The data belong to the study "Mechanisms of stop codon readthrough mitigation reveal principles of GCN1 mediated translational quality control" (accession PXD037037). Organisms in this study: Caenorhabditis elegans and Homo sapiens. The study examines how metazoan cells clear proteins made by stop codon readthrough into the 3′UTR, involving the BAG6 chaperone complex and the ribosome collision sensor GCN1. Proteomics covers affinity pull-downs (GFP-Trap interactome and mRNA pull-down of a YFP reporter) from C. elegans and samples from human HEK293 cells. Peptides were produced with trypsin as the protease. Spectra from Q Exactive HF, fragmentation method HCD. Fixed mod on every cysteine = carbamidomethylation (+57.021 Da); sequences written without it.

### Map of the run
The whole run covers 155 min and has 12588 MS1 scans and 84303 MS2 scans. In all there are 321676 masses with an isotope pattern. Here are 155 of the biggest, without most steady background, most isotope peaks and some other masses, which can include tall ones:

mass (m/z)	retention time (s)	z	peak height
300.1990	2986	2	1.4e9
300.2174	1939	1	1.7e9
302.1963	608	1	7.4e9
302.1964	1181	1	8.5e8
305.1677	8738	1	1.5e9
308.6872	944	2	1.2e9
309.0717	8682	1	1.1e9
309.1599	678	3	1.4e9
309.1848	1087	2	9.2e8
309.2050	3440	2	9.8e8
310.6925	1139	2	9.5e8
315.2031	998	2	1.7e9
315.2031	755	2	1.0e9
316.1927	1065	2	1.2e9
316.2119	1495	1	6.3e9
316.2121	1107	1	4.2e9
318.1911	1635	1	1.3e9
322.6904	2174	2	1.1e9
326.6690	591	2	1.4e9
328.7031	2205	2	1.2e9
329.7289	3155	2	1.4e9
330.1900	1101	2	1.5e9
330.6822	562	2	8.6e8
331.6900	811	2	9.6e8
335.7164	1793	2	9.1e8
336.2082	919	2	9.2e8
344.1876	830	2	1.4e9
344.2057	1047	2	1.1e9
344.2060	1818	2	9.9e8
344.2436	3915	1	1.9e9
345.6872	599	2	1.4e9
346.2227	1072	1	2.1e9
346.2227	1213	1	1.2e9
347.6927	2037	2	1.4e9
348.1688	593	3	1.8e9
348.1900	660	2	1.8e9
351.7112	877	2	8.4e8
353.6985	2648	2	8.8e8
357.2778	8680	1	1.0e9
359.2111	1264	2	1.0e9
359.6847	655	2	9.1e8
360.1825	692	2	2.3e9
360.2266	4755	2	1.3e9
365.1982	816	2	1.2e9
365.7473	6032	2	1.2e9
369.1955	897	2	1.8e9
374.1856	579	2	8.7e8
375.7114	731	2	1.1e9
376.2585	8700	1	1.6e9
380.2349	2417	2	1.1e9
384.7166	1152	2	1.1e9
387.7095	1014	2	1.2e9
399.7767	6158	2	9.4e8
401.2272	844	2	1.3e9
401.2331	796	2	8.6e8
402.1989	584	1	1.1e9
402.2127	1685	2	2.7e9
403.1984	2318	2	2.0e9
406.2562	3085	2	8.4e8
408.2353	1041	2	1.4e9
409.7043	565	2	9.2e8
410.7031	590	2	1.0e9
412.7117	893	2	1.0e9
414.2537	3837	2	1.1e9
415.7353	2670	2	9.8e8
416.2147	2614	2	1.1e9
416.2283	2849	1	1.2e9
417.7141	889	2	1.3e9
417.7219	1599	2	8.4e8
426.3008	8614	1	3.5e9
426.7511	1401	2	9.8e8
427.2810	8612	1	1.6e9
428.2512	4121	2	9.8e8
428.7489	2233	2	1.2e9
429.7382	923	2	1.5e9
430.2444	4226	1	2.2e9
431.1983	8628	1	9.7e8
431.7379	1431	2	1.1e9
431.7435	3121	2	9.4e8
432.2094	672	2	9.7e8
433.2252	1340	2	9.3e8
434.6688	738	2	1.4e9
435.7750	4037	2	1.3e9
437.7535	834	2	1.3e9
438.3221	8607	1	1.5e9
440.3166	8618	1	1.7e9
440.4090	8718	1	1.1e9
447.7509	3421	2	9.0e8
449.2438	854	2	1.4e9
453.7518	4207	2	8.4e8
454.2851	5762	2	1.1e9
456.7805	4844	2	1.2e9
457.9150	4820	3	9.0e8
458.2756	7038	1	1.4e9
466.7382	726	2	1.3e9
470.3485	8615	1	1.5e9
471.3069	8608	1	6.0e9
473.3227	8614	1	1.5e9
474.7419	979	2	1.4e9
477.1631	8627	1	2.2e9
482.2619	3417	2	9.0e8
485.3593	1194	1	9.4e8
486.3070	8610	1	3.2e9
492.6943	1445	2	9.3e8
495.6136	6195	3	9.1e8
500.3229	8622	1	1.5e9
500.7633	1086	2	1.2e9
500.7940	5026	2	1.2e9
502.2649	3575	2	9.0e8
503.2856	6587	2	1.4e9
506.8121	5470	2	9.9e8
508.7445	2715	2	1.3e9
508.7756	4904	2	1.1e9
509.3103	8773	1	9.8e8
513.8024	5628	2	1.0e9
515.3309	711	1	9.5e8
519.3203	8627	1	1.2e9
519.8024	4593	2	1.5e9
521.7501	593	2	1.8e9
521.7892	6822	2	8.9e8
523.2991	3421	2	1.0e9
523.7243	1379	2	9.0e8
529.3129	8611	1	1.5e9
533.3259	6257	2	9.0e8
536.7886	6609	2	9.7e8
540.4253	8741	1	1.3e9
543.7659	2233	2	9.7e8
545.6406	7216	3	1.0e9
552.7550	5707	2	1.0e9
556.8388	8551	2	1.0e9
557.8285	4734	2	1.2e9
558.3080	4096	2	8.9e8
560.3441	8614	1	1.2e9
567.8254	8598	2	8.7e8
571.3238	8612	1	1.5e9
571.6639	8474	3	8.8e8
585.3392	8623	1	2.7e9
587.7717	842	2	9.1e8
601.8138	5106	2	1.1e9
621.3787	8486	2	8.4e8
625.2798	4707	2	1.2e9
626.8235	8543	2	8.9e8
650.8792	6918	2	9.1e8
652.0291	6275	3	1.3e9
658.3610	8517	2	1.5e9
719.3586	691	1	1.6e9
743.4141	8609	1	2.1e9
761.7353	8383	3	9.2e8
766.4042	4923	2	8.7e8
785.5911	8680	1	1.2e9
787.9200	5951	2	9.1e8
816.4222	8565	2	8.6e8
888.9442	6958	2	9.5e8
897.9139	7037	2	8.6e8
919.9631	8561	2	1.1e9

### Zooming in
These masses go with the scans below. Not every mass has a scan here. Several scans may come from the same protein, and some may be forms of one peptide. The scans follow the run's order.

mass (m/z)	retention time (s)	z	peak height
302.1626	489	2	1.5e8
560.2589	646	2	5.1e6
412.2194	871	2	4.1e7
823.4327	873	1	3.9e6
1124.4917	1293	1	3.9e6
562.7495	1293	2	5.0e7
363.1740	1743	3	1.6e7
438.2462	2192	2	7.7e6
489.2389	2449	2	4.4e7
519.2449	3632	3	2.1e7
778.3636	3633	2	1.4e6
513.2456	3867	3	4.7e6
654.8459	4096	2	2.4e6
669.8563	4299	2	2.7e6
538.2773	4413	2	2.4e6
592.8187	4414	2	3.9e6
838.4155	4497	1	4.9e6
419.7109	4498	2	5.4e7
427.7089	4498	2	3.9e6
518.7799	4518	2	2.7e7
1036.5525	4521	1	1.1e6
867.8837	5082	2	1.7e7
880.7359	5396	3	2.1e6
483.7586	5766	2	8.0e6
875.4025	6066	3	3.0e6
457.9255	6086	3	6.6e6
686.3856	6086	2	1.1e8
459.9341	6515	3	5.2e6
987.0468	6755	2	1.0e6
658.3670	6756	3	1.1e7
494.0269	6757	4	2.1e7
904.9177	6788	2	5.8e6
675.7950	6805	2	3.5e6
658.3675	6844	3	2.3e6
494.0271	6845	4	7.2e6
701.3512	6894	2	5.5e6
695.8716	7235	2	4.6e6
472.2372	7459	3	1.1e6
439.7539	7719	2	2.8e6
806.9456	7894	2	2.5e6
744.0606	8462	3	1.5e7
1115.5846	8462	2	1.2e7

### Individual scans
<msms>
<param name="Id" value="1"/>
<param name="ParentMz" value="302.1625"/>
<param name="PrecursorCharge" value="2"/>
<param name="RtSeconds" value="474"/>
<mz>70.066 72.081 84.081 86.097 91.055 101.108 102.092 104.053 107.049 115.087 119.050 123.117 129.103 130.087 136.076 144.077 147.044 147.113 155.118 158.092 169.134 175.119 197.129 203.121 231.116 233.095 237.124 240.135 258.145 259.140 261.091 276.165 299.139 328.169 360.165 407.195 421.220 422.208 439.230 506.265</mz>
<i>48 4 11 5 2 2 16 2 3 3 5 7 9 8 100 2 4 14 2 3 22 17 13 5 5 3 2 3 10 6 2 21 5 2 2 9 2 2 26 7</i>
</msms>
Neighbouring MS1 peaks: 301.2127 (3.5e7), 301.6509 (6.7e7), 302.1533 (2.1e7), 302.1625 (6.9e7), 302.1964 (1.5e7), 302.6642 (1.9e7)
Annotation: no ion series assigned
Best candidate: none found

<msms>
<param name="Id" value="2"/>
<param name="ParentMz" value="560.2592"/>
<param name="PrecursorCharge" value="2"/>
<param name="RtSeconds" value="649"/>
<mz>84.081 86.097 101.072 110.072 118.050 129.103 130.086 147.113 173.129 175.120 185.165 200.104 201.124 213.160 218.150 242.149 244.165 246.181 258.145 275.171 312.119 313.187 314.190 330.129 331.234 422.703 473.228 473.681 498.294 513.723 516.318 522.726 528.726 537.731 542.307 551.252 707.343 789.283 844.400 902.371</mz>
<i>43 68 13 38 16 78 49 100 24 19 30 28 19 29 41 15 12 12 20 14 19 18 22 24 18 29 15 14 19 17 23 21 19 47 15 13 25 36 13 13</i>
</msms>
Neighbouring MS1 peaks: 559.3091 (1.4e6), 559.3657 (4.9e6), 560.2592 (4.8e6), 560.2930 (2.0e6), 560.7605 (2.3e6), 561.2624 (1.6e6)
Annotation: 147.113 y1 +K, 218.150 y2 +A, 331.234 y3 +I, 707.343 y6 +CTD, 844.400 y7 +H, 422.703 y7 2+, 473.228 y8 2+ +T, 789.283 b7, 902.371 b8 +I, 129.103 y1-H2O, 130.086 y1-NH3, 201.124 y2-NH3, 551.252 prec-H2O 2+, 84.081 immonium K-NH3, 86.097 immonium L/I, 110.072 immonium H
Best candidate: SSTHCTDIAK - 99%
From: Probable 2-oxoadipate dehydrogenase complex component E1 homolog (ogdh-2, Q23629)

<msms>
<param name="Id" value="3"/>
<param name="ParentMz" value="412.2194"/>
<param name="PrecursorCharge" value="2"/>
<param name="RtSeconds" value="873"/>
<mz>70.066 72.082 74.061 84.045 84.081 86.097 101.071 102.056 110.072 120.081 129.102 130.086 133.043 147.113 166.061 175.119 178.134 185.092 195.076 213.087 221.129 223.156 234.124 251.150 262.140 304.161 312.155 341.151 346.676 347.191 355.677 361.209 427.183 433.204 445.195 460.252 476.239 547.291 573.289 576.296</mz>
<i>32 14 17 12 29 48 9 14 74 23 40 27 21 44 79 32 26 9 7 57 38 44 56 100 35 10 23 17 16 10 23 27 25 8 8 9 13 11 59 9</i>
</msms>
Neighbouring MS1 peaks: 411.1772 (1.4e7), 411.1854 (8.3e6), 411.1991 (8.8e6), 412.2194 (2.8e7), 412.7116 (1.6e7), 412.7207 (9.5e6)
Annotation: 147.113 y1 +K, 262.140 y2 +D, 361.209 y3 +V, 476.239 y4 +D, 573.289 y5 +P, 355.677 y6 2+ +H, 251.150 b2 +LH, 129.102 y1-H2O, 130.086 y1-NH3, 346.676 y6-H2O 2+, 223.156 a2, 185.092 internal-PD-CO, 213.087 internal-PD, 312.155 internal-PDV, 427.183 internal-PDVD, 70.066 immonium P, 72.082 immonium V, 84.081 immonium K-NH3, 86.097 immonium L/I, 110.072 immonium H
Best candidate: LHPDVDK - 99%
From: Glycogen [starch] synthase (gsy-1, Q9U2D9)

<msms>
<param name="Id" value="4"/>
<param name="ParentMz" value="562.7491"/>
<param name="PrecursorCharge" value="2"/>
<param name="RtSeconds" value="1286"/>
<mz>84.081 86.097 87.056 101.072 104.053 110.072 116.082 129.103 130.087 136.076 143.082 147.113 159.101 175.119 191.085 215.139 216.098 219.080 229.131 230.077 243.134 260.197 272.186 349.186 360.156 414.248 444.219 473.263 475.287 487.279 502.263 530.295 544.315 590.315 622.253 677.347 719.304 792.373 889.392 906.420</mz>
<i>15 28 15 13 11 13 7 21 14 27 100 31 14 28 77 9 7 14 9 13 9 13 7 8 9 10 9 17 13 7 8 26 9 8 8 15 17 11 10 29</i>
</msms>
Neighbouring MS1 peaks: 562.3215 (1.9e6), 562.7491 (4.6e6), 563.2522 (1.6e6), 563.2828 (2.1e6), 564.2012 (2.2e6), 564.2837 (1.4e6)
Annotation: 147.113 y1 +K, 260.197 y2 +L, 475.287 y4 +SQ, 590.315 y5 +D, 677.347 y6 +S, 792.373 y7 +D, 906.420 y8 +N, 219.080 b2 +SM, 129.103 y1-H2O, 130.087 y1-NH3, 889.392 y8-NH3, 191.085 a2, 84.081 immonium K-NH3, 86.097 immonium L/I, 87.056 immonium N, 101.072 immonium Q, 104.053 immonium M
Best candidate: SMNDSDSQLK - 99%
From: V-type proton ATPase 116 kDa subunit a 2 (vha-5, G5EEK9)

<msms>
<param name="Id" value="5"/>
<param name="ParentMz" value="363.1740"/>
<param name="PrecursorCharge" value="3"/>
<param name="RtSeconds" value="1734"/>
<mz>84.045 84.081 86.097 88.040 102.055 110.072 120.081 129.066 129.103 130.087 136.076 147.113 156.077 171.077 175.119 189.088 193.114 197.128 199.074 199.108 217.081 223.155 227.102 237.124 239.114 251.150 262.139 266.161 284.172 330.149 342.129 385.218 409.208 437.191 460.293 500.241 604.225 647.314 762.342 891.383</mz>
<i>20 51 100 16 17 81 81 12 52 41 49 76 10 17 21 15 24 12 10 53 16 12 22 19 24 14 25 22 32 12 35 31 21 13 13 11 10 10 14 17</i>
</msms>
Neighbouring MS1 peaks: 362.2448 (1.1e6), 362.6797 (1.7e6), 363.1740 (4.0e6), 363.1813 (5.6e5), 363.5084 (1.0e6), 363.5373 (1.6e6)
Annotation: 147.113 y1 +K, 284.172 y2 +H, 385.218 y3 +T, 193.114 y3 2+, 500.241 y4 +D, 647.314 y5 +F, 762.342 y6 +D, 891.383 y7 +E, 330.149 y8 3+ +P, 197.128 b2 +VP, 129.103 y1-H2O, 130.087 y1-NH3, 266.161 y2-H2O, 437.191 y7-H2O 2+, 342.129 internal-PED, 604.225 internal-PEDFD, 84.045 immonium E-H2O, 84.081 immonium K-NH3, 88.040 immonium D, 102.055 immonium E, 110.072 immonium H, 120.081 immonium F
Best candidate: VPEDFDTHK - 99%
From: Probable 2-oxoadipate dehydrogenase complex component E1 homolog (ogdh-2, Q23629)

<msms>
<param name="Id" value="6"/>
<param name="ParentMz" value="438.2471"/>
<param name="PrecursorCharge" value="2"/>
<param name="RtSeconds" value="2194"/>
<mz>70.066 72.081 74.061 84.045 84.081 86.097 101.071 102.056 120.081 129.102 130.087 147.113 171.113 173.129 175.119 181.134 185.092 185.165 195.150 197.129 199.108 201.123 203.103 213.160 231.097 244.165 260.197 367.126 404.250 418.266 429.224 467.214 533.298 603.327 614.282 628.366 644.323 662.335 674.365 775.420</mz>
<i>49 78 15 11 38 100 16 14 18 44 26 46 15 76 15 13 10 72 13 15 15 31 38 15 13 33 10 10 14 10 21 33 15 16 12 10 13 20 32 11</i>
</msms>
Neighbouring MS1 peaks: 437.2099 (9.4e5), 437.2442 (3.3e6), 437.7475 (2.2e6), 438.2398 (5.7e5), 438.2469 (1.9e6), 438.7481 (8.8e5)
Annotation: 147.113 y1 +K, 260.197 y2 +L, 404.250 y4 +SG, 231.097 b2 +TE, 129.102 y1-H2O, 130.087 y1-NH3, 628.366 y6-NH3, 74.061 a1, 203.103 a2, 84.045 immonium E-H2O, 84.081 immonium K-NH3, 86.097 immonium L/I, 101.071 immonium Q, 102.056 immonium E
Best candidate: TEQLSGLK - 90%
From: Putative pterin-4-alpha-carbinolamine dehydratase (pcbd-1, Q9TZH6) (or a close relative)

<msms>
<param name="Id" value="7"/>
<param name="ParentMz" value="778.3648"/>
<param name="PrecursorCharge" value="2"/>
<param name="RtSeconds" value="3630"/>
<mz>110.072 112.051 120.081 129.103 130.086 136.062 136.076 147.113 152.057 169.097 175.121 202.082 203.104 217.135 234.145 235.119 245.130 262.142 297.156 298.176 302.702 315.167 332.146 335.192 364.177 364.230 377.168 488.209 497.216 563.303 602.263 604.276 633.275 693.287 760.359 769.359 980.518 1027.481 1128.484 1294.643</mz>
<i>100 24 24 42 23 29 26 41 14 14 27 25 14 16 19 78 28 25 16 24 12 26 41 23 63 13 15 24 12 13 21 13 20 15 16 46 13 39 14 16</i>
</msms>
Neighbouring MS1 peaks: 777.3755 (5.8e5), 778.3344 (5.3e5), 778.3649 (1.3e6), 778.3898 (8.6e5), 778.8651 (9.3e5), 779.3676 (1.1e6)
Annotation: 147.113 y1 +K, 234.145 y2 +S, 335.192 y3 +T, 563.303 y5 +ID, 235.119 b2 +HP, 497.216 b8 2+, 129.103 y1-H2O, 130.086 y1-NH3, 364.177 b3-H2O, 488.209 b8-H2O 2+, 602.263 b10-H2O 2+, 769.359 prec-H2O 2+, 217.135 internal-PF-CO, 245.130 internal-PF, 693.287 internal-PHDDID, 110.072 immonium H, 120.081 immonium F
Best candidate: HPFFPHDDIDTSK - 99%
From: NADP-dependent oxidoreductase domain-containing protein (exc-15, Q22352)

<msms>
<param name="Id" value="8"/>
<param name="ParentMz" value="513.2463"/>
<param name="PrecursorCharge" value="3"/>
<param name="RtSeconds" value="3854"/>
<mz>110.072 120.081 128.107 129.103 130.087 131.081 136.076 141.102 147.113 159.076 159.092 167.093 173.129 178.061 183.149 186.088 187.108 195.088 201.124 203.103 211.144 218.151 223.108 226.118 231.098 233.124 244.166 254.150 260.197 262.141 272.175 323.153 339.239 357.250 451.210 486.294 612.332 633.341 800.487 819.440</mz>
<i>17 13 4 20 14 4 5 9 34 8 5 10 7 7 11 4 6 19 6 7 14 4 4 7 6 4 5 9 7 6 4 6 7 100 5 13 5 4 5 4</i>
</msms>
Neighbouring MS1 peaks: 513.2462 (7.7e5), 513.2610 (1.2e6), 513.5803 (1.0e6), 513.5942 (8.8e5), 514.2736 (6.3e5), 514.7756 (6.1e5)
Annotation: 147.113 y1 +K, 262.141 y2 +D, 195.088 b2 +GH, 451.210 b8 2+, 129.103 y1-H2O, 130.087 y1-NH3, 167.093 a2, 110.072 immonium H, 120.081 immonium F
Best candidate: GHFHGHLDFDLDK - 90%
From: Glycogen [starch] synthase (gsy-1, Q9U2D9)

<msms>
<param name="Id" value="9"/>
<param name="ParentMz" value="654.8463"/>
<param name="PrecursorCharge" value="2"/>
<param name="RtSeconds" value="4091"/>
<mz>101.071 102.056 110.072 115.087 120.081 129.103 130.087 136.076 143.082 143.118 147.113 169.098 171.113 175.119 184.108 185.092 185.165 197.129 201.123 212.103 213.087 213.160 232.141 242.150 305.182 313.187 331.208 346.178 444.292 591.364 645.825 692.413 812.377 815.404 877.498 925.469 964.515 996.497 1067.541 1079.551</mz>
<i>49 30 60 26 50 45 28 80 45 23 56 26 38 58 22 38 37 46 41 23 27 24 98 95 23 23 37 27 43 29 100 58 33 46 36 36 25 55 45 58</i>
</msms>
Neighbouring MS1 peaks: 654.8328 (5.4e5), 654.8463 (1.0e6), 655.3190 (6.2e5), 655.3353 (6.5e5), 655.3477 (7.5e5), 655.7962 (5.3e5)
Annotation: 147.113 y1 +K, 305.182 y3 +GT, 812.377 y7, 925.469 y8 +L, 996.497 y9 +A, 1067.541 y10 +A, 143.082 b2 +AA, 242.150 b3 +V, 313.187 b4 +A, 129.103 y1-H2O, 130.087 y1-NH3, 115.087 a2, 102.056 immonium E, 136.076 immonium Y
Best candidate: AAVAALENTYGTK - 99%
From: ShKT domain-containing protein (CELE_ZC434.9, G3MU29)
Probable second peptide in the scan: QTDSGQTFLVGR (2+, m/z 654.83): 175.119 y1, 232.141 y2, 331.208 y3, 444.292 y4, 591.364 y5, 692.413 y6, 1079.551 y10

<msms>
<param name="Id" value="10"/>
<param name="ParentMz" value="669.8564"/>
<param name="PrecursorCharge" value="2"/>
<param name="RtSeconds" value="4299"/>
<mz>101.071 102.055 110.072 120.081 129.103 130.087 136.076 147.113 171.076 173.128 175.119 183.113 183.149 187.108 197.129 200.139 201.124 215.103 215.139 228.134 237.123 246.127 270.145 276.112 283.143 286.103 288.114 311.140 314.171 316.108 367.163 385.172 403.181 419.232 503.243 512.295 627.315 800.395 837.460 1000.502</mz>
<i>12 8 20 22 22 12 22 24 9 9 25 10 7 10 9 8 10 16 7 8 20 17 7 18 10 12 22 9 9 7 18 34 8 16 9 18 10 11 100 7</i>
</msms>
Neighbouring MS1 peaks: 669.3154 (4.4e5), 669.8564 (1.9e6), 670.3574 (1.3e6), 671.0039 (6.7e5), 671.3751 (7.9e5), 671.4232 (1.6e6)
Annotation: 175.119 y1 +R, 512.295 y4 +ISH, 627.315 y5 +D, 837.460 y7 +PI, 419.232 y7 2+, 215.103 b2 +VD, 403.181 b4 +ST, 385.172 b4-H2O, 187.108 a2, 173.128 internal-TV-CO, 183.113 internal-TV-H2O, 197.129 internal-VP, 201.124 internal-TV, 110.072 immonium H
Best candidate: VDSTVPIDISHR - 99%
From: Probable 2-oxoadipate dehydrogenase complex component E1 homolog (ogdh-2, Q23629)

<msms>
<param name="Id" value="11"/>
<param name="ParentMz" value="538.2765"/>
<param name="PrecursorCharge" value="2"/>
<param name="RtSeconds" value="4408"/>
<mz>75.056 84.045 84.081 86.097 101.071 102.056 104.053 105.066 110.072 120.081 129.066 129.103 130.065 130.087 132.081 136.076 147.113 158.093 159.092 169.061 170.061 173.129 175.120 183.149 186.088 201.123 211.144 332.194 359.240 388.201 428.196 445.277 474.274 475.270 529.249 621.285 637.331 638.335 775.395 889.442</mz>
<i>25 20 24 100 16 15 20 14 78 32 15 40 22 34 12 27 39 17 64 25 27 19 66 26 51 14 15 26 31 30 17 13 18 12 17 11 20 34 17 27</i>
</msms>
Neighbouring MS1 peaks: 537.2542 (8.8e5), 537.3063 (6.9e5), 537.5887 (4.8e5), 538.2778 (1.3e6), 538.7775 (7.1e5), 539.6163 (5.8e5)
Annotation: 175.120 y1 +R, 621.285 y5, 158.093 y1-NH3, 84.045 immonium E-H2O, 86.097 immonium L/I, 102.056 immonium E, 104.053 immonium M
Best candidate: MPLLTESER - 60%
From: Putative pterin-4-alpha-carbinolamine dehydratase (pcbd-1, Q9TZH6), if the peptide is right

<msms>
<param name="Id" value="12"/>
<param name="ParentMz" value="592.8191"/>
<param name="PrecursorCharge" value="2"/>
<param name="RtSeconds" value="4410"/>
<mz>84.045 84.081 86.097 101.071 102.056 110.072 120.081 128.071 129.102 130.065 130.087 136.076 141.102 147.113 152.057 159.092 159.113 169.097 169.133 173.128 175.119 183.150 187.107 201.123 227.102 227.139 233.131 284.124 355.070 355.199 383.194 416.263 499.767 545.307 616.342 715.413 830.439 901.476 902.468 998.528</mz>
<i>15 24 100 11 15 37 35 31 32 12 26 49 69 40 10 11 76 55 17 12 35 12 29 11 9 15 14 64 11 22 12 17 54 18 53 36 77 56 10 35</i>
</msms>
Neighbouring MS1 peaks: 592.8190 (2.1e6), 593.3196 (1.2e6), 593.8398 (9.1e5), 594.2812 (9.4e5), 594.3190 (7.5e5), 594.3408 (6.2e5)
Annotation: 175.119 y1 +R, 416.263 y3 +LQ, 545.307 y4 +E, 616.342 y5 +A, 715.413 y6 +V, 830.439 y7 +D, 901.476 y8 +A, 998.528 y9 +P, 499.767 y9 2+, 187.107 b2 +SV, 355.199 b4 +PA, 169.097 b2-H2O, 159.113 a2, 284.124 internal-PAD, 383.194 internal-VPAD, 84.045 immonium E-H2O, 86.097 immonium L/I, 101.071 immonium Q, 102.056 immonium E
Best candidate: SVPADVAELQR - 99%
From: ShKT domain-containing protein (CELE_ZC434.9, G3MU29)

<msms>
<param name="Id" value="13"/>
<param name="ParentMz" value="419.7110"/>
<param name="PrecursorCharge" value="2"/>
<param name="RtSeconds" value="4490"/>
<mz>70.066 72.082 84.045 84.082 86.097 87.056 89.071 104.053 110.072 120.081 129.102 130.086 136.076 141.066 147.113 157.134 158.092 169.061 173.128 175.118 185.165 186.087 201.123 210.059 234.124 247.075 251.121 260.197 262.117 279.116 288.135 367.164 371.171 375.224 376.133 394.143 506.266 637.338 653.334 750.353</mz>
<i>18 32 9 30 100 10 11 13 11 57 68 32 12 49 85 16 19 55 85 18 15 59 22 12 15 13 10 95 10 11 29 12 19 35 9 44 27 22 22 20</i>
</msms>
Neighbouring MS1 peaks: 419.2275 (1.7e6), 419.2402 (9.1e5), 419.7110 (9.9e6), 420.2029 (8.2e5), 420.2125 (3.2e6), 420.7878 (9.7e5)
Annotation: 147.113 y1 +K, 260.197 y2 +L, 375.224 y3 +D, 506.266 y4 +M, 653.334 y5 +F, 186.087 b2 +AN, 129.102 y1-H2O, 130.086 y1-NH3, 750.353 y6-NH3, 169.061 b2-NH3, 158.092 a2, 234.124 internal-NF-CO, 247.075 internal-MD, 251.121 internal-FM-CO, 262.117 internal-NF, 279.116 internal-FM, 394.143 internal-FMD, 84.082 immonium K-NH3, 86.097 immonium L/I, 87.056 immonium N, 104.053 immonium M, 120.081 immonium F
Best candidate: ANFMDLK - 99%
From: V-type proton ATPase 116 kDa subunit a 2 (vha-5, G5EEK9)

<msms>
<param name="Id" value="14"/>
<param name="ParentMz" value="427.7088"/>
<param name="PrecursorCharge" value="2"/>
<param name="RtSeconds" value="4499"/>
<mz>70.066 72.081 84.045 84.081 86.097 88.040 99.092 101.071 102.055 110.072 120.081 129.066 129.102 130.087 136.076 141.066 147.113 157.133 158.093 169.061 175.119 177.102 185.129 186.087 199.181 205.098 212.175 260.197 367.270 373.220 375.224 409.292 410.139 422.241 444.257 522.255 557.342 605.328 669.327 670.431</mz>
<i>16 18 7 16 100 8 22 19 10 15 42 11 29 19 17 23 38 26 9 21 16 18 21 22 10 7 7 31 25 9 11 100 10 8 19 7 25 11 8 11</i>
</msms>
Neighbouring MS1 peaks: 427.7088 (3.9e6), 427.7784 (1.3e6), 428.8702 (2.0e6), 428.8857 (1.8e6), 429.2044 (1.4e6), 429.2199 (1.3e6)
Compared with scan 13, this peptide measures about 16.00 Da heavier. Shared peaks include that scan's b2, y1, y2 and y3. Shifted by that mass: that scan's y4 to 522.255, y5 to 669.327.
Annotation: 147.113 y1 +K, 260.197 y2 +L, 375.224 y3 +D, 522.255 y4 +M(ox), 669.327 y5 +F, 186.087 b2 +AN, 129.102 y1-H2O, 130.087 y1-NH3, 605.328 y5-CH4SO, 169.061 b2-NH3, 158.093 a2, 410.139 internal-FM(ox)D, 84.081 immonium K-NH3, 86.097 immonium L/I, 88.040 immonium D, 120.081 immonium F
Best candidate: ANFM(ox)DLK - 99%
From: V-type proton ATPase 116 kDa subunit a 2 (vha-5, G5EEK9)

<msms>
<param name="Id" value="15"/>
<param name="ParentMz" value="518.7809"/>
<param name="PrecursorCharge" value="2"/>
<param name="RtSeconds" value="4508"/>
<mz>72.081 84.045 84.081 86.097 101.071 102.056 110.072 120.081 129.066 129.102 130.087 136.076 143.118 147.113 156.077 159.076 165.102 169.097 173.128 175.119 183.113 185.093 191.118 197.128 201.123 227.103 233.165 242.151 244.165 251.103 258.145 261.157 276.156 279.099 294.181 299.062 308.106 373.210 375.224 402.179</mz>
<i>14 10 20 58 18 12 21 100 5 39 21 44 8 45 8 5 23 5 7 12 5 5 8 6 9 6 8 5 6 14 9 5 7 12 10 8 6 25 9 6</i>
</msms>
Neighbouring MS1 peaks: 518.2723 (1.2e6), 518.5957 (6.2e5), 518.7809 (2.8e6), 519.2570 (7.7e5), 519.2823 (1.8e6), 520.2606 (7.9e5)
Annotation: 147.113 y1 +K, 276.156 y2 +E, 375.224 y3 +V, 308.106 b2 +FC, 129.102 y1-H2O, 130.087 y1-NH3, 258.145 y2-H2O, 242.151 internal-QL, 402.179 internal-CQL, 72.081 immonium V, 84.045 immonium E-H2O, 84.081 immonium K-NH3, 86.097 immonium L/I, 101.071 immonium Q, 102.056 immonium E, 120.081 immonium F
Best candidate: FCQLIVEK - 99%
From: V-type proton ATPase 116 kDa subunit a 2 (vha-5, G5EEK9)

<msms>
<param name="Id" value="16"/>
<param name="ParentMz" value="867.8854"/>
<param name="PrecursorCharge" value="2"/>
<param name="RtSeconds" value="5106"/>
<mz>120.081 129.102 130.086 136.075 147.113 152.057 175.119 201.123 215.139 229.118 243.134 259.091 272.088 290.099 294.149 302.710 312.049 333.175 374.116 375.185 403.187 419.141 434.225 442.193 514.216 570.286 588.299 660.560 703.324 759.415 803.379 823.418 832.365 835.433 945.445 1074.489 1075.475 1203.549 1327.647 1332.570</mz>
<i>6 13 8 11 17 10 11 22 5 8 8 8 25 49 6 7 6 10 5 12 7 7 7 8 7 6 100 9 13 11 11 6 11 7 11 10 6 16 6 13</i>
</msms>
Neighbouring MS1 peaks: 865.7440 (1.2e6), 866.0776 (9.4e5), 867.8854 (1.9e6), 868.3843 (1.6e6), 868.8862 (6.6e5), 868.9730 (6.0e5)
Annotation: 147.113 y1 +K, 333.175 y3 +GE, 434.225 y4 +T, 588.299 y6 +PG, 703.324 y7 +D, 832.365 y8 +E, 945.445 y9 +L, 1074.489 y10 +E, 1203.549 y11 +E, 1332.570 y12 +E, 290.099 b3 +SSD, 403.187 b4 +I, 129.102 y1-H2O, 130.086 y1-NH3, 570.286 y6-H2O, 272.088 b3-H2O, 514.216 b5-H2O, 375.185 a4, 201.123 internal-DI-CO, 215.139 internal-IE-CO, 229.118 internal-DI, 243.134 internal-IE, 259.091 internal-EE, 442.193 internal-PGTGE
Best candidate: SSDIEEELEDPGTGEK - 99%
From: V-type proton ATPase 116 kDa subunit a 2 (vha-5, G5EEK9)

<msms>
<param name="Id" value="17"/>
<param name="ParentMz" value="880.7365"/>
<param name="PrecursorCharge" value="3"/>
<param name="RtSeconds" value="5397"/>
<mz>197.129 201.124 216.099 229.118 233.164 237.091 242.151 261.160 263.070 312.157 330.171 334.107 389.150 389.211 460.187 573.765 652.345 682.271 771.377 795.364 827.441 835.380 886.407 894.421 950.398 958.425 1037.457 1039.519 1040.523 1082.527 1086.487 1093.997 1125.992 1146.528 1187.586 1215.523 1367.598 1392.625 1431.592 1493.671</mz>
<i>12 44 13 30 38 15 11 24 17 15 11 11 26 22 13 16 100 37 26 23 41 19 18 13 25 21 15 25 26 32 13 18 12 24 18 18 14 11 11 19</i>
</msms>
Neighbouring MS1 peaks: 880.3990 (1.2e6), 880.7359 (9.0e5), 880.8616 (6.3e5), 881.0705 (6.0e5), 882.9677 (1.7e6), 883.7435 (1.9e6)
Annotation: 835.380 y7, 950.398 y8 +D, 1146.528 y10 +PV, 573.765 y10 2+, 1125.992 y19 2+, 261.160 b2 +FL, 1392.625 b11, 1493.671 b12 +T, 771.377 y7-CH4SO, 886.407 y8-CH4SO, 1082.527 y10-CH4SO, 1093.997 b19-NH3 2+, 233.164 a2, 312.157 internal-PVD, 389.150 internal-LCD
Best candidate: FLQLCDSREDQTPVDGENVNM(ox)R isolated at M+1 - 90%
From: Probable 2-oxoadipate dehydrogenase complex component E1 homolog (ogdh-2, Q23629)

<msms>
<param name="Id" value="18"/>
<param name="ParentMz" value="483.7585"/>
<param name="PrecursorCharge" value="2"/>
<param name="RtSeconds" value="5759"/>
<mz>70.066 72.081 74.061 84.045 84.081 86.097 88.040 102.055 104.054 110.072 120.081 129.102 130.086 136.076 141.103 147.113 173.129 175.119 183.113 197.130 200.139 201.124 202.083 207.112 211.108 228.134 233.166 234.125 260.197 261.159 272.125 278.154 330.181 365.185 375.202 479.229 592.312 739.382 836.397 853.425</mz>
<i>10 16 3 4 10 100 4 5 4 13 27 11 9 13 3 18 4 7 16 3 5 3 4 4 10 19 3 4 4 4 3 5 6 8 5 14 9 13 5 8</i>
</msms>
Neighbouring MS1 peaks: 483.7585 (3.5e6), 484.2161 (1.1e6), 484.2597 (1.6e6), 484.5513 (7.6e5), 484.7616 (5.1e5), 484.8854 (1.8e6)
Annotation: 147.113 y1 +K, 278.154 y2 +M, 365.185 y3 +S, 479.229 y4 +N, 592.312 y5 +L, 739.382 y6 +F, 853.425 y7 +N, 228.134 b2 +LN, 375.202 b3 +F, 129.102 y1-H2O, 130.086 y1-NH3, 836.397 y7-NH3, 211.108 b2-NH3, 200.139 a2, 202.083 internal-NS, 233.166 internal-FL-CO, 261.159 internal-FL, 84.081 immonium K-NH3, 86.097 immonium L/I, 104.054 immonium M, 120.081 immonium F
Best candidate: LNFLNSMK - 99%
From: V-type proton ATPase 116 kDa subunit a 2 (vha-5, G5EEK9)

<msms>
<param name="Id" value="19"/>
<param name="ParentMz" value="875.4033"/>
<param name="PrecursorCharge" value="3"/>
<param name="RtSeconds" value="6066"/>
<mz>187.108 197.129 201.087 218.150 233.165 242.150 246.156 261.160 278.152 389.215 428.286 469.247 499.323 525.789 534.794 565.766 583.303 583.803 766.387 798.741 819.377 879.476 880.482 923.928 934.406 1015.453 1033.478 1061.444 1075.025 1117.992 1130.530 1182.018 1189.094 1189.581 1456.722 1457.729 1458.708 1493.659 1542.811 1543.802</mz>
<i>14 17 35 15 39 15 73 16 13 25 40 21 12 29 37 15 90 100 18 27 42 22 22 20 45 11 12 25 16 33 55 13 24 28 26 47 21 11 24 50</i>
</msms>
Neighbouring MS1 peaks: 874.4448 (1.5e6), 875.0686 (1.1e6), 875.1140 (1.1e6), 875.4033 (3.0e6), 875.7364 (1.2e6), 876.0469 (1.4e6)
Annotation: 819.377 y7, 934.406 y8 +D, 1033.478 y9 +V, 1130.530 y10 +P, 565.766 y10 2+, 923.928 y16 2+, 1061.444 y18 2+ +CD, 1117.992 y19 2+ +L, 1182.018 y20 2+ +Q, 261.160 b2 +FL, 389.215 b3 +Q, 1493.659 b12, 1015.453 y9-H2O, 233.165 a2
Best candidate: FLQLCDSREDQTPVDGENVNMR isolated at M+1 - 90%
From: Probable 2-oxoadipate dehydrogenase complex component E1 homolog (ogdh-2, Q23629)

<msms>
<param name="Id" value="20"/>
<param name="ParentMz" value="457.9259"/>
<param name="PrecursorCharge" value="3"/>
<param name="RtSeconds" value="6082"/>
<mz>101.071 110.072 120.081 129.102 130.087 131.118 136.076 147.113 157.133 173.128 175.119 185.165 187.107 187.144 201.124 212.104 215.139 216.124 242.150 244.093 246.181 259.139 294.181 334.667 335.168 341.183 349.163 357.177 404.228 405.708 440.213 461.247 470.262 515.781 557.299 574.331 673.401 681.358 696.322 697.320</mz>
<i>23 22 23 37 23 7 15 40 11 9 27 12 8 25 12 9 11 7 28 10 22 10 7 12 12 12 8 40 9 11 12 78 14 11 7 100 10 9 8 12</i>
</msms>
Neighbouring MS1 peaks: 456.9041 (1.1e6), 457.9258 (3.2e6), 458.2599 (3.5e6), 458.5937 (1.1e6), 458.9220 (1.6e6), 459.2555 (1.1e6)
Annotation: 175.119 y1 +R, 404.228 y3 +QT, 461.247 y4 +G, 574.331 y5 +L, 673.401 y6 +V, 242.150 b2 +IQ, 357.177 b3 +D, 470.262 b4 +L, 259.139 y2-NH3, 557.299 y5-NH3, 681.358 b6-H2O, 173.128 internal-TV-CO, 201.124 internal-TV, 244.093 internal-QD, 101.071 immonium Q
Best candidate: IQDLQTVLGQTR - 99%
From: V-type proton ATPase 116 kDa subunit a 2 (vha-5, G5EEK9)

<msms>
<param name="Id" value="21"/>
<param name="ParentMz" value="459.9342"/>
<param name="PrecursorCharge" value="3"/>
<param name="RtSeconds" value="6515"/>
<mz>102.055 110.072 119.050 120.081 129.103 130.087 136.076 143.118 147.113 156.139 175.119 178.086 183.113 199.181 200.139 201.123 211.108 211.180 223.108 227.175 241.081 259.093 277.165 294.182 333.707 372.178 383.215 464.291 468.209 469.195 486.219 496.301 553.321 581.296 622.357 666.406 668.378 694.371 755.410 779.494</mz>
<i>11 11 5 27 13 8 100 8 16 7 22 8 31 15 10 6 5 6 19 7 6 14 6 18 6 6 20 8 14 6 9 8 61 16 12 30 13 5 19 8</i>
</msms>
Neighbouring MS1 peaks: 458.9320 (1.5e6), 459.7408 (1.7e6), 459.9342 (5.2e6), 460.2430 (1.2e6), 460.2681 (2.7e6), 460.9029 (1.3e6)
Annotation: 175.119 y1 +R, 383.215 y3 +AH, 496.301 y4 +I, 553.321 y5 +G, 277.165 y5 2+, 666.406 y6 +I, 333.707 y6 2+, 779.494 y7 +I, 486.219 b4, 211.108 b2-NH3, 468.209 b4-H2O, 469.195 b4-NH3, 581.296 b5-H2O, 200.139 a2, 372.178 internal-EEI, 102.055 immonium E, 110.072 immonium H
Best candidate: QVEEIIIGIAHR - 99%
From: Probable 2-oxoadipate dehydrogenase complex component E1 homolog (ogdh-2, Q23629)

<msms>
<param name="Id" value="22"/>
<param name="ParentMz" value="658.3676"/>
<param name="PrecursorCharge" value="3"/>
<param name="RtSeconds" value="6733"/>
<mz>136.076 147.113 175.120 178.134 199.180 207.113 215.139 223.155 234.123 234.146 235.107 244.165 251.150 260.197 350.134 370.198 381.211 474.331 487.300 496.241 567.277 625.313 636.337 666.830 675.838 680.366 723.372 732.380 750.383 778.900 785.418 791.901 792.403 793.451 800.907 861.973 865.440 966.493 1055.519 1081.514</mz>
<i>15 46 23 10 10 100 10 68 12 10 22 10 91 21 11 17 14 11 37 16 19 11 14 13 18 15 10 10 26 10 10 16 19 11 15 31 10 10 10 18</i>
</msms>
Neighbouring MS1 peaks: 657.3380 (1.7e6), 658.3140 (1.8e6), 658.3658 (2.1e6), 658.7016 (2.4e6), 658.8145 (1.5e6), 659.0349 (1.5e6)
Annotation: 147.113 y1 +K, 260.197 y2 +I, 474.331 y4 +TL, 793.451 y14 2+, 861.973 y15 2+ +H, 251.150 b2 +HL, 750.383 b13 2+, 800.907 b14 2+ +T, 370.198 b3-H2O, 791.901 b14-H2O 2+, 223.155 a2, 215.139 internal-TL, 792.403 b14-H2O 2+ 13C
Best candidate: HLHLAIRGDEELDTLIK - 90%
From: Histone H2A.V (htz-1, Q27511)

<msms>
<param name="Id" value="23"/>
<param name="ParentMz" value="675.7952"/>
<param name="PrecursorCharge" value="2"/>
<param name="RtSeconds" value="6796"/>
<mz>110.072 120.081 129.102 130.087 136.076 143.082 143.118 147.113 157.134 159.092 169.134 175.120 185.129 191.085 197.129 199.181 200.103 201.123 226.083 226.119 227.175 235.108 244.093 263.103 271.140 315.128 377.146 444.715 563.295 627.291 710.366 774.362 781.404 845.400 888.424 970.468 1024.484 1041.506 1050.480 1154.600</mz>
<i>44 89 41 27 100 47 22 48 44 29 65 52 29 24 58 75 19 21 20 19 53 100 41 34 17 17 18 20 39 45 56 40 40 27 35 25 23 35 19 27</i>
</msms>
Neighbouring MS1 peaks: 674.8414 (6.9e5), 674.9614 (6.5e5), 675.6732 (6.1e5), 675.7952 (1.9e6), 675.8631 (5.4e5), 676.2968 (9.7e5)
Annotation: 175.120 y1 +R, 627.291 y5, 774.362 y6 +F, 845.400 y7 +A, 263.103 b2 +DF, 377.146 b3 +N, 563.295 y5-CH4SO, 710.366 y6-CH4SO, 781.404 y7-CH4SO, 1024.484 y9-CH4SO, 235.108 a2, 315.128 internal-NEA, 120.081 immonium F
Best candidate: DFNEAFGFM(ox)TR - 99%
From: Putative pterin-4-alpha-carbinolamine dehydratase (pcbd-1, Q9TZH6)

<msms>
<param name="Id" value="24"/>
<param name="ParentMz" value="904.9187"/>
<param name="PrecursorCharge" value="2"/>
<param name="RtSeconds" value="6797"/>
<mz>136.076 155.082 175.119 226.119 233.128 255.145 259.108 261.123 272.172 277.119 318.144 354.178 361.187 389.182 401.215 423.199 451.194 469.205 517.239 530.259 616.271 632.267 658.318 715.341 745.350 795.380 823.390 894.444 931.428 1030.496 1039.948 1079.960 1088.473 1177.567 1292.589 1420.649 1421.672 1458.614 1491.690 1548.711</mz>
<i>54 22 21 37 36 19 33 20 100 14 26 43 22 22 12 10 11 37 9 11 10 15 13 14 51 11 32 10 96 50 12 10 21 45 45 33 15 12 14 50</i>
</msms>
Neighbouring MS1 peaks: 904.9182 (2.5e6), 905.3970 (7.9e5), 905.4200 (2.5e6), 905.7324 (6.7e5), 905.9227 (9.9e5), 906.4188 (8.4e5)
Annotation: 175.119 y1 +R, 272.172 y2 +P, 401.215 y3 +E, 530.259 y4 +E, 658.318 y5 +Q, 745.350 y6 +S, 931.428 y7 +W, 1030.496 y8 +V, 1177.567 y9 +F, 1292.589 y10 +D, 1420.649 y11 +Q, 1491.690 y12 +A, 1548.711 y13 +G, 823.390 y14 2+ +P, 261.123 b2 +YP, 318.144 b3 +G, 389.182 b4 +A, 517.239 b5 +Q, 632.267 b6 +D, 255.145 y2-NH3, 233.128 a2, 361.187 a4, 155.082 internal-PG, 226.119 internal-PGA, 354.178 internal-PGAQ, 469.205 internal-PGAQD, 616.271 internal-PGAQDF, 136.076 immonium Y
Best candidate: YPGAQDFVWSQEEPR - 99%
From: Probable 2-oxoadipate dehydrogenase complex component E1 homolog (ogdh-2, Q23629)

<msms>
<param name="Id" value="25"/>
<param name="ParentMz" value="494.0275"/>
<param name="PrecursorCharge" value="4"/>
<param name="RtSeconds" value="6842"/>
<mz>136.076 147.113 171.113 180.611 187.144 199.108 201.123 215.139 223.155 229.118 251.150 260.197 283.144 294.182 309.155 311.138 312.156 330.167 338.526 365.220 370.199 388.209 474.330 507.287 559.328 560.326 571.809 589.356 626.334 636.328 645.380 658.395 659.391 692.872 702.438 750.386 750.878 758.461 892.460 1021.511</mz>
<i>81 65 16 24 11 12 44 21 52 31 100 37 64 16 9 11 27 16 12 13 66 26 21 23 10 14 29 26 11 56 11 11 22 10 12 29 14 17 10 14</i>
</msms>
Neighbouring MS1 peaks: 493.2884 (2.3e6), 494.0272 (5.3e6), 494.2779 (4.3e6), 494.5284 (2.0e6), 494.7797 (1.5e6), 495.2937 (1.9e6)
Same neutral mass as scan 22, in a different charge state, but 2 min later. Recurring here: scan 22's b2, b13 2+, y1, y2 and y4.
Annotation: 147.113 y1 +K, 260.197 y2 +I, 187.144 y3 2+ +L, 474.330 y4 +T, 589.356 y5 +D, 702.438 y6 +L, 251.150 b2 +HL, 388.209 b3 +H, 507.287 b9 2+, 338.526 b9 3+, 571.809 b10 2+ +E, 636.328 b11 2+ +E, 692.872 b12 2+ +L, 750.386 b13 2+ +D, 370.199 b3-H2O, 223.155 a2, 201.123 internal-LD-CO, 215.139 internal-TL, 229.118 internal-LD, 312.156 internal-LDT-H2O, 330.167 internal-LDT
Best candidate: HLHLAIRGDEELDTLIK - 99%
From: Histone H2A.V (htz-1, Q27511)

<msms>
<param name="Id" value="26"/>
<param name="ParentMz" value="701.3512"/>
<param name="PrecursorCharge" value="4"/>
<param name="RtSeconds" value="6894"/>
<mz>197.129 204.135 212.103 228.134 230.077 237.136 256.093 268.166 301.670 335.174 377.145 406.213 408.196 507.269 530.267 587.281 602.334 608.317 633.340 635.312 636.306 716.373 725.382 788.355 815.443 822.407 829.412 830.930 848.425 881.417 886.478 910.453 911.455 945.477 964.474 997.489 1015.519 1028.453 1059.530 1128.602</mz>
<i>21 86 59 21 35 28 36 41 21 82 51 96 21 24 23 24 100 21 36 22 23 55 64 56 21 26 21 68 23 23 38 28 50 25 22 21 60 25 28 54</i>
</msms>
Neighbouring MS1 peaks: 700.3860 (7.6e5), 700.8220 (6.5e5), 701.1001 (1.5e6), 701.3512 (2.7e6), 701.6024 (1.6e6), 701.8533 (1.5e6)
Annotation: 204.135 y2 +GK, 335.174 y3 +M, 406.213 y4 +A, 602.334 y6 +PV, 301.670 y6 2+, 716.373 y7 +N, 815.443 y8 +V, 886.478 y9 +A, 1015.519 y10 +E, 1128.602 y11 +L, 633.340 y12 2+ +H, 725.382 y14 2+ +PS, 830.930 y16 2+ +PN, 881.417 b9, 1028.453 b10 +M(ox), 822.407 y16-NH3 2+, 256.093 b3-H2O, 197.129 internal-PV, 212.103 internal-PN, 237.136 internal-VH, 268.166 internal-PVA, 635.312 internal-PSHLEA
Best candidate: GSEGNVHVTM(ox)LPNPSHLEAVNPVAMGK isolated at M+1 - 98%
From: Probable 2-oxoadipate dehydrogenase complex component E1 homolog (ogdh-2, Q23629)

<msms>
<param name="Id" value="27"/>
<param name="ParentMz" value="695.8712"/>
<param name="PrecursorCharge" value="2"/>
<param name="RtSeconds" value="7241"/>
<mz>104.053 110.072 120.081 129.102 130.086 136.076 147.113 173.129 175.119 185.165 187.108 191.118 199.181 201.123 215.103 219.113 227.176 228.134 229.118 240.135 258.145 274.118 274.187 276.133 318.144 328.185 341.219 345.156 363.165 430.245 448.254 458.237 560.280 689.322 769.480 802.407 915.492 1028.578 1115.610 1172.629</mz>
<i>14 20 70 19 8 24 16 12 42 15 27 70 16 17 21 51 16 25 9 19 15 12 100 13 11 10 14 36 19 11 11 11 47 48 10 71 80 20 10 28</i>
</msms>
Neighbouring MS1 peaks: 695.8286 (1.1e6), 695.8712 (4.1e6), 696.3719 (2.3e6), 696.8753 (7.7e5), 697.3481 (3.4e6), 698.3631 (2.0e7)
Annotation: 175.119 y1 +R, 274.187 y2 +V, 560.280 y5 +GND, 689.322 y6 +E, 802.407 y7 +L, 915.492 y8 +L, 1028.578 y9 +I, 1115.610 y10 +S, 1172.629 y11 +G, 219.113 b2 +AF, 276.133 b3 +G, 363.165 b4 +S, 345.156 b4-H2O, 458.237 b5-H2O, 191.118 a2, 173.129 internal-SI-CO, 187.108 internal-DV-CO, 199.181 internal-IL-CO, 201.123 internal-SI, 215.103 internal-DV, 227.176 internal-IL, 240.135 internal-GSI-H2O, 258.145 internal-GSI, 120.081 immonium F
Best candidate: AFGSILLEGNDVR - 99%
From: Probable 2-oxoadipate dehydrogenase complex component E1 homolog (ogdh-2, Q23629)

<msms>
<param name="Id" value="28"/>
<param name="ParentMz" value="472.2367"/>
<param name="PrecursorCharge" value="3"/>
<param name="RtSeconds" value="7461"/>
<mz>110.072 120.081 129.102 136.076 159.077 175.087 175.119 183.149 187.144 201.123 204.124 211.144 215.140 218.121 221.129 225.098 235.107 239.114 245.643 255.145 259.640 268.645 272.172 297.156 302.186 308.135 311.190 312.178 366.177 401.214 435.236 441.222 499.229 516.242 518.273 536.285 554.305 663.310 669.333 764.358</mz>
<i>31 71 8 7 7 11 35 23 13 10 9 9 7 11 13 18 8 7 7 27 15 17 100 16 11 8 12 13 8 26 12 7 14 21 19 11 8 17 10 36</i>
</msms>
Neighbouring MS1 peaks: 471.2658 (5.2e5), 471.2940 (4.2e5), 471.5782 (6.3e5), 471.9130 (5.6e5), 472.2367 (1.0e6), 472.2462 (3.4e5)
Annotation: no ion series assigned
Best candidate: no confident match

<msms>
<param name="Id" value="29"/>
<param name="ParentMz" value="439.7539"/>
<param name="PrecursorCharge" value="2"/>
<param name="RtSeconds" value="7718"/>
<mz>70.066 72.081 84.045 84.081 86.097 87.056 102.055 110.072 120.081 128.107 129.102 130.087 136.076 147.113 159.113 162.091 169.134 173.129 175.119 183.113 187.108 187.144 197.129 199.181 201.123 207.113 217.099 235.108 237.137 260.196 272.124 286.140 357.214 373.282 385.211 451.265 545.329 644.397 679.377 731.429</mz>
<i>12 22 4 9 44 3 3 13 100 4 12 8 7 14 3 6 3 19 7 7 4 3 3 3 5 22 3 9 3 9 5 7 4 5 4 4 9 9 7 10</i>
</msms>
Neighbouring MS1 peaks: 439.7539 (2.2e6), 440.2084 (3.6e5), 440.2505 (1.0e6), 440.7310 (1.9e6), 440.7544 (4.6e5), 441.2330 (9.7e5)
Annotation: 147.113 y1 +K, 260.196 y2 +L, 373.282 y3 +L, 545.329 y5 +GD, 644.397 y6 +V, 731.429 y7 +S, 235.108 b2 +FS, 129.102 y1-H2O, 130.087 y1-NH3, 357.214 y7-H2O 2+, 217.099 b2-H2O, 207.113 a2, 159.113 internal-SV-CO, 187.108 internal-SV, 272.124 internal-VGD, 286.140 internal-GDL, 385.211 internal-VGDL, 72.081 immonium V, 84.081 immonium K-NH3, 86.097 immonium L/I, 120.081 immonium F
Best candidate: FSVGDLLK - 99%
From: Guanine nucleotide-binding protein alpha-12 subunit (gpa-12, Q19572)

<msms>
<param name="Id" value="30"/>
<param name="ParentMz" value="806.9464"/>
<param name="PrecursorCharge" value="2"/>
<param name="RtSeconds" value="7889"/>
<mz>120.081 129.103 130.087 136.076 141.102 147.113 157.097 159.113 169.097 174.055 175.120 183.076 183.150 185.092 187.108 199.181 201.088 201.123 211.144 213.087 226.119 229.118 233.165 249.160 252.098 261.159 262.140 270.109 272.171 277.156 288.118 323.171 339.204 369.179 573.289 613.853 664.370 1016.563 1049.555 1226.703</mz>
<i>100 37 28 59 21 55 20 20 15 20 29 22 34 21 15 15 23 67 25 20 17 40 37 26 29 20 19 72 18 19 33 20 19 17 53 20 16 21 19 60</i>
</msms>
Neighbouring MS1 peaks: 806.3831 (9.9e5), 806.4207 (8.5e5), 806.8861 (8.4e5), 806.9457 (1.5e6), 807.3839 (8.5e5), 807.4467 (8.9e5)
Annotation: 147.113 y1 +K, 1016.563 y9, 1226.703 y11 +PL, 613.853 y11 2+, 201.088 b2 +EA, 288.118 b3 +S, 129.103 y1-H2O, 130.087 y1-NH3, 183.076 b2-H2O, 270.109 b3-H2O, 369.179 b4-H2O, 339.204 internal-PLQ
Best candidate: EASVPLQETIVEAVK - 90%
From: Major sperm protein (hpo-28, Q10956)

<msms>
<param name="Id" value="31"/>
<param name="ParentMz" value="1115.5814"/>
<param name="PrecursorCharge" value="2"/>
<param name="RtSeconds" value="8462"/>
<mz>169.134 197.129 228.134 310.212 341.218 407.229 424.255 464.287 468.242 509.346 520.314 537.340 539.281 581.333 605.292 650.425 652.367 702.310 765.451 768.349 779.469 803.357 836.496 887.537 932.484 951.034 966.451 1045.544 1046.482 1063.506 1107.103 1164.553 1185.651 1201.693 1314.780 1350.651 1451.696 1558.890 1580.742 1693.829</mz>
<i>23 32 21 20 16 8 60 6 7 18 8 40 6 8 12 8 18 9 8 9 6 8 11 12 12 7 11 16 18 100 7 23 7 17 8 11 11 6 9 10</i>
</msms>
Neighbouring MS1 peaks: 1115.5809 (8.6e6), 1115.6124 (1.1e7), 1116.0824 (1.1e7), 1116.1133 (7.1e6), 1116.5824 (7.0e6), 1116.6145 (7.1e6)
Annotation: 605.292 y5, 768.349 y6 +Y, 966.451 y8 +PT, 1063.506 y9 +P, 1164.553 y10 +T, 1350.651 y12 +SV, 1451.696 y13 +T, 1580.742 y14 +E, 1693.829 y15 +L, 197.129 b2 +PV, 310.212 b3 +L, 424.255 b4 +N, 537.340 b5 +I, 650.425 b6 +L, 779.469 b7 +E, 1046.482 y9-NH3, 407.229 b4-NH3, 520.314 b5-NH3, 169.134 a2, 509.346 a5, 228.134 internal-LN, 341.218 internal-LNI, 702.310 internal-PPTYNE
Best candidate: PVLNILETSVTPPTYNETNK - 99%
From: V-type proton ATPase 116 kDa subunit a 2 (vha-5, G5EEK9)

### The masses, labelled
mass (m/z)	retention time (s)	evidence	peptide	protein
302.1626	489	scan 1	unknown	-
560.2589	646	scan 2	SSTHCTDIAK	ogdh-2
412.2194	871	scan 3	LHPDVDK	gsy-1
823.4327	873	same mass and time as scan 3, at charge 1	LHPDVDK	gsy-1
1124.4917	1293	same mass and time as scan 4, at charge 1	SMNDSDSQLK	vha-5
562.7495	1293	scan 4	SMNDSDSQLK	vha-5
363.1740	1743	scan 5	VPEDFDTHK	ogdh-2
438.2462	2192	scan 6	TEQLSGLK	pcbd-1 (or a close relative)
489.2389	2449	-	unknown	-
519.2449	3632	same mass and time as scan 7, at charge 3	HPFFPHDDIDTSK	exc-15
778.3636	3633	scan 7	HPFFPHDDIDTSK	exc-15
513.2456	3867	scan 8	GHFHGHLDFDLDK	gsy-1
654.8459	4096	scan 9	AAVAALENTYGTK	ShKT domain-containing protein (G3MU29)
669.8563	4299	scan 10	VDSTVPIDISHR	ogdh-2
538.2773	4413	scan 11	MPLLTESER (uncertain)	pcbd-1, if the peptide is right
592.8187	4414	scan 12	SVPADVAELQR	ShKT domain-containing protein (G3MU29)
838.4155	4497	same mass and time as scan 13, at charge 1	ANFMDLK	vha-5
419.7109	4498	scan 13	ANFMDLK	vha-5
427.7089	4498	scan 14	ANFM(ox)DLK	vha-5
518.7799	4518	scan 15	FCQLIVEK	vha-5
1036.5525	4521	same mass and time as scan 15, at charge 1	FCQLIVEK	vha-5
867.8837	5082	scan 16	SSDIEEELEDPGTGEK	vha-5
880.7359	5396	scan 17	FLQLCDSREDQTPVDGENVNM(ox)R isolated at M+1	ogdh-2
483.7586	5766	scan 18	LNFLNSMK	vha-5
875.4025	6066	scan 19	FLQLCDSREDQTPVDGENVNMR isolated at M+1	ogdh-2
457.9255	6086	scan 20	IQDLQTVLGQTR	vha-5
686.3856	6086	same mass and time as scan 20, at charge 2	IQDLQTVLGQTR	vha-5
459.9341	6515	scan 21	QVEEIIIGIAHR	ogdh-2
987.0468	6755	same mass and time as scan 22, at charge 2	HLHLAIRGDEELDTLIK	htz-1
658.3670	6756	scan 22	HLHLAIRGDEELDTLIK	htz-1
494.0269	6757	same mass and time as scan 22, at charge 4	HLHLAIRGDEELDTLIK	htz-1
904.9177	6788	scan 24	YPGAQDFVWSQEEPR	ogdh-2
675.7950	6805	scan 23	DFNEAFGFM(ox)TR	pcbd-1
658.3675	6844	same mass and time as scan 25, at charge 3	HLHLAIRGDEELDTLIK	htz-1
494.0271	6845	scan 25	HLHLAIRGDEELDTLIK	htz-1
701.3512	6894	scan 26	GSEGNVHVTM(ox)LPNPSHLEAVNPVAMGK isolated at M+1	ogdh-2
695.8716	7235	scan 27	AFGSILLEGNDVR	ogdh-2
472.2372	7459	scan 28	unknown	-
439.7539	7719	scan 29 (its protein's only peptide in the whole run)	FSVGDLLK	gpa-12 (rests on one peptide)
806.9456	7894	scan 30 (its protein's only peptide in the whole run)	EASVPLQETIVEAVK	hpo-28 (rests on one peptide)
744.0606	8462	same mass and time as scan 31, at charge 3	PVLNILETSVTPPTYNETNK	vha-5
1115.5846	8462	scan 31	PVLNILETSVTPPTYNETNK	vha-5

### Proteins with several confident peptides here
- Scans 2, 5, 10, 17, 19, 21, 24, 26 and 27: 8 peptides of Probable 2-oxoadipate dehydrogenase complex component E1 homolog (ogdh-2, Q23629). These scans cover residues 203-214, 263-289, 369-378, 485-496, 531-539, 568-580, 706-727 and 845-859 of its 911 residues.
- Scans 3 and 8: 2 peptides of Glycogen [starch] synthase (gsy-1, Q9U2D9). These scans cover residues 328-340 and 637-643 of its 672 residues.
- Scans 4, 13, 14, 15, 16, 18, 20 and 31: 7 peptides of V-type proton ATPase 116 kDa subunit a 2 (vha-5, G5EEK9). These scans cover residues 12-19, 112-128, 201-216, 268-279, 353-372 and 536-543 of its 873 residues.
- Scans 6 and 23: 2 peptides of Putative pterin-4-alpha-carbinolamine dehydratase (pcbd-1, Q9TZH6). These scans cover residues 54-61 and 82-92 of its 142 residues. 1 of the peptides could also come from a close relative. Scan 11 may belong here too.
- Scans 9 and 12: 2 peptides of ShKT domain-containing protein (CELE_ZC434.9, G3MU29). These scans cover residues 358-368 and 372-384 of its 720 residues.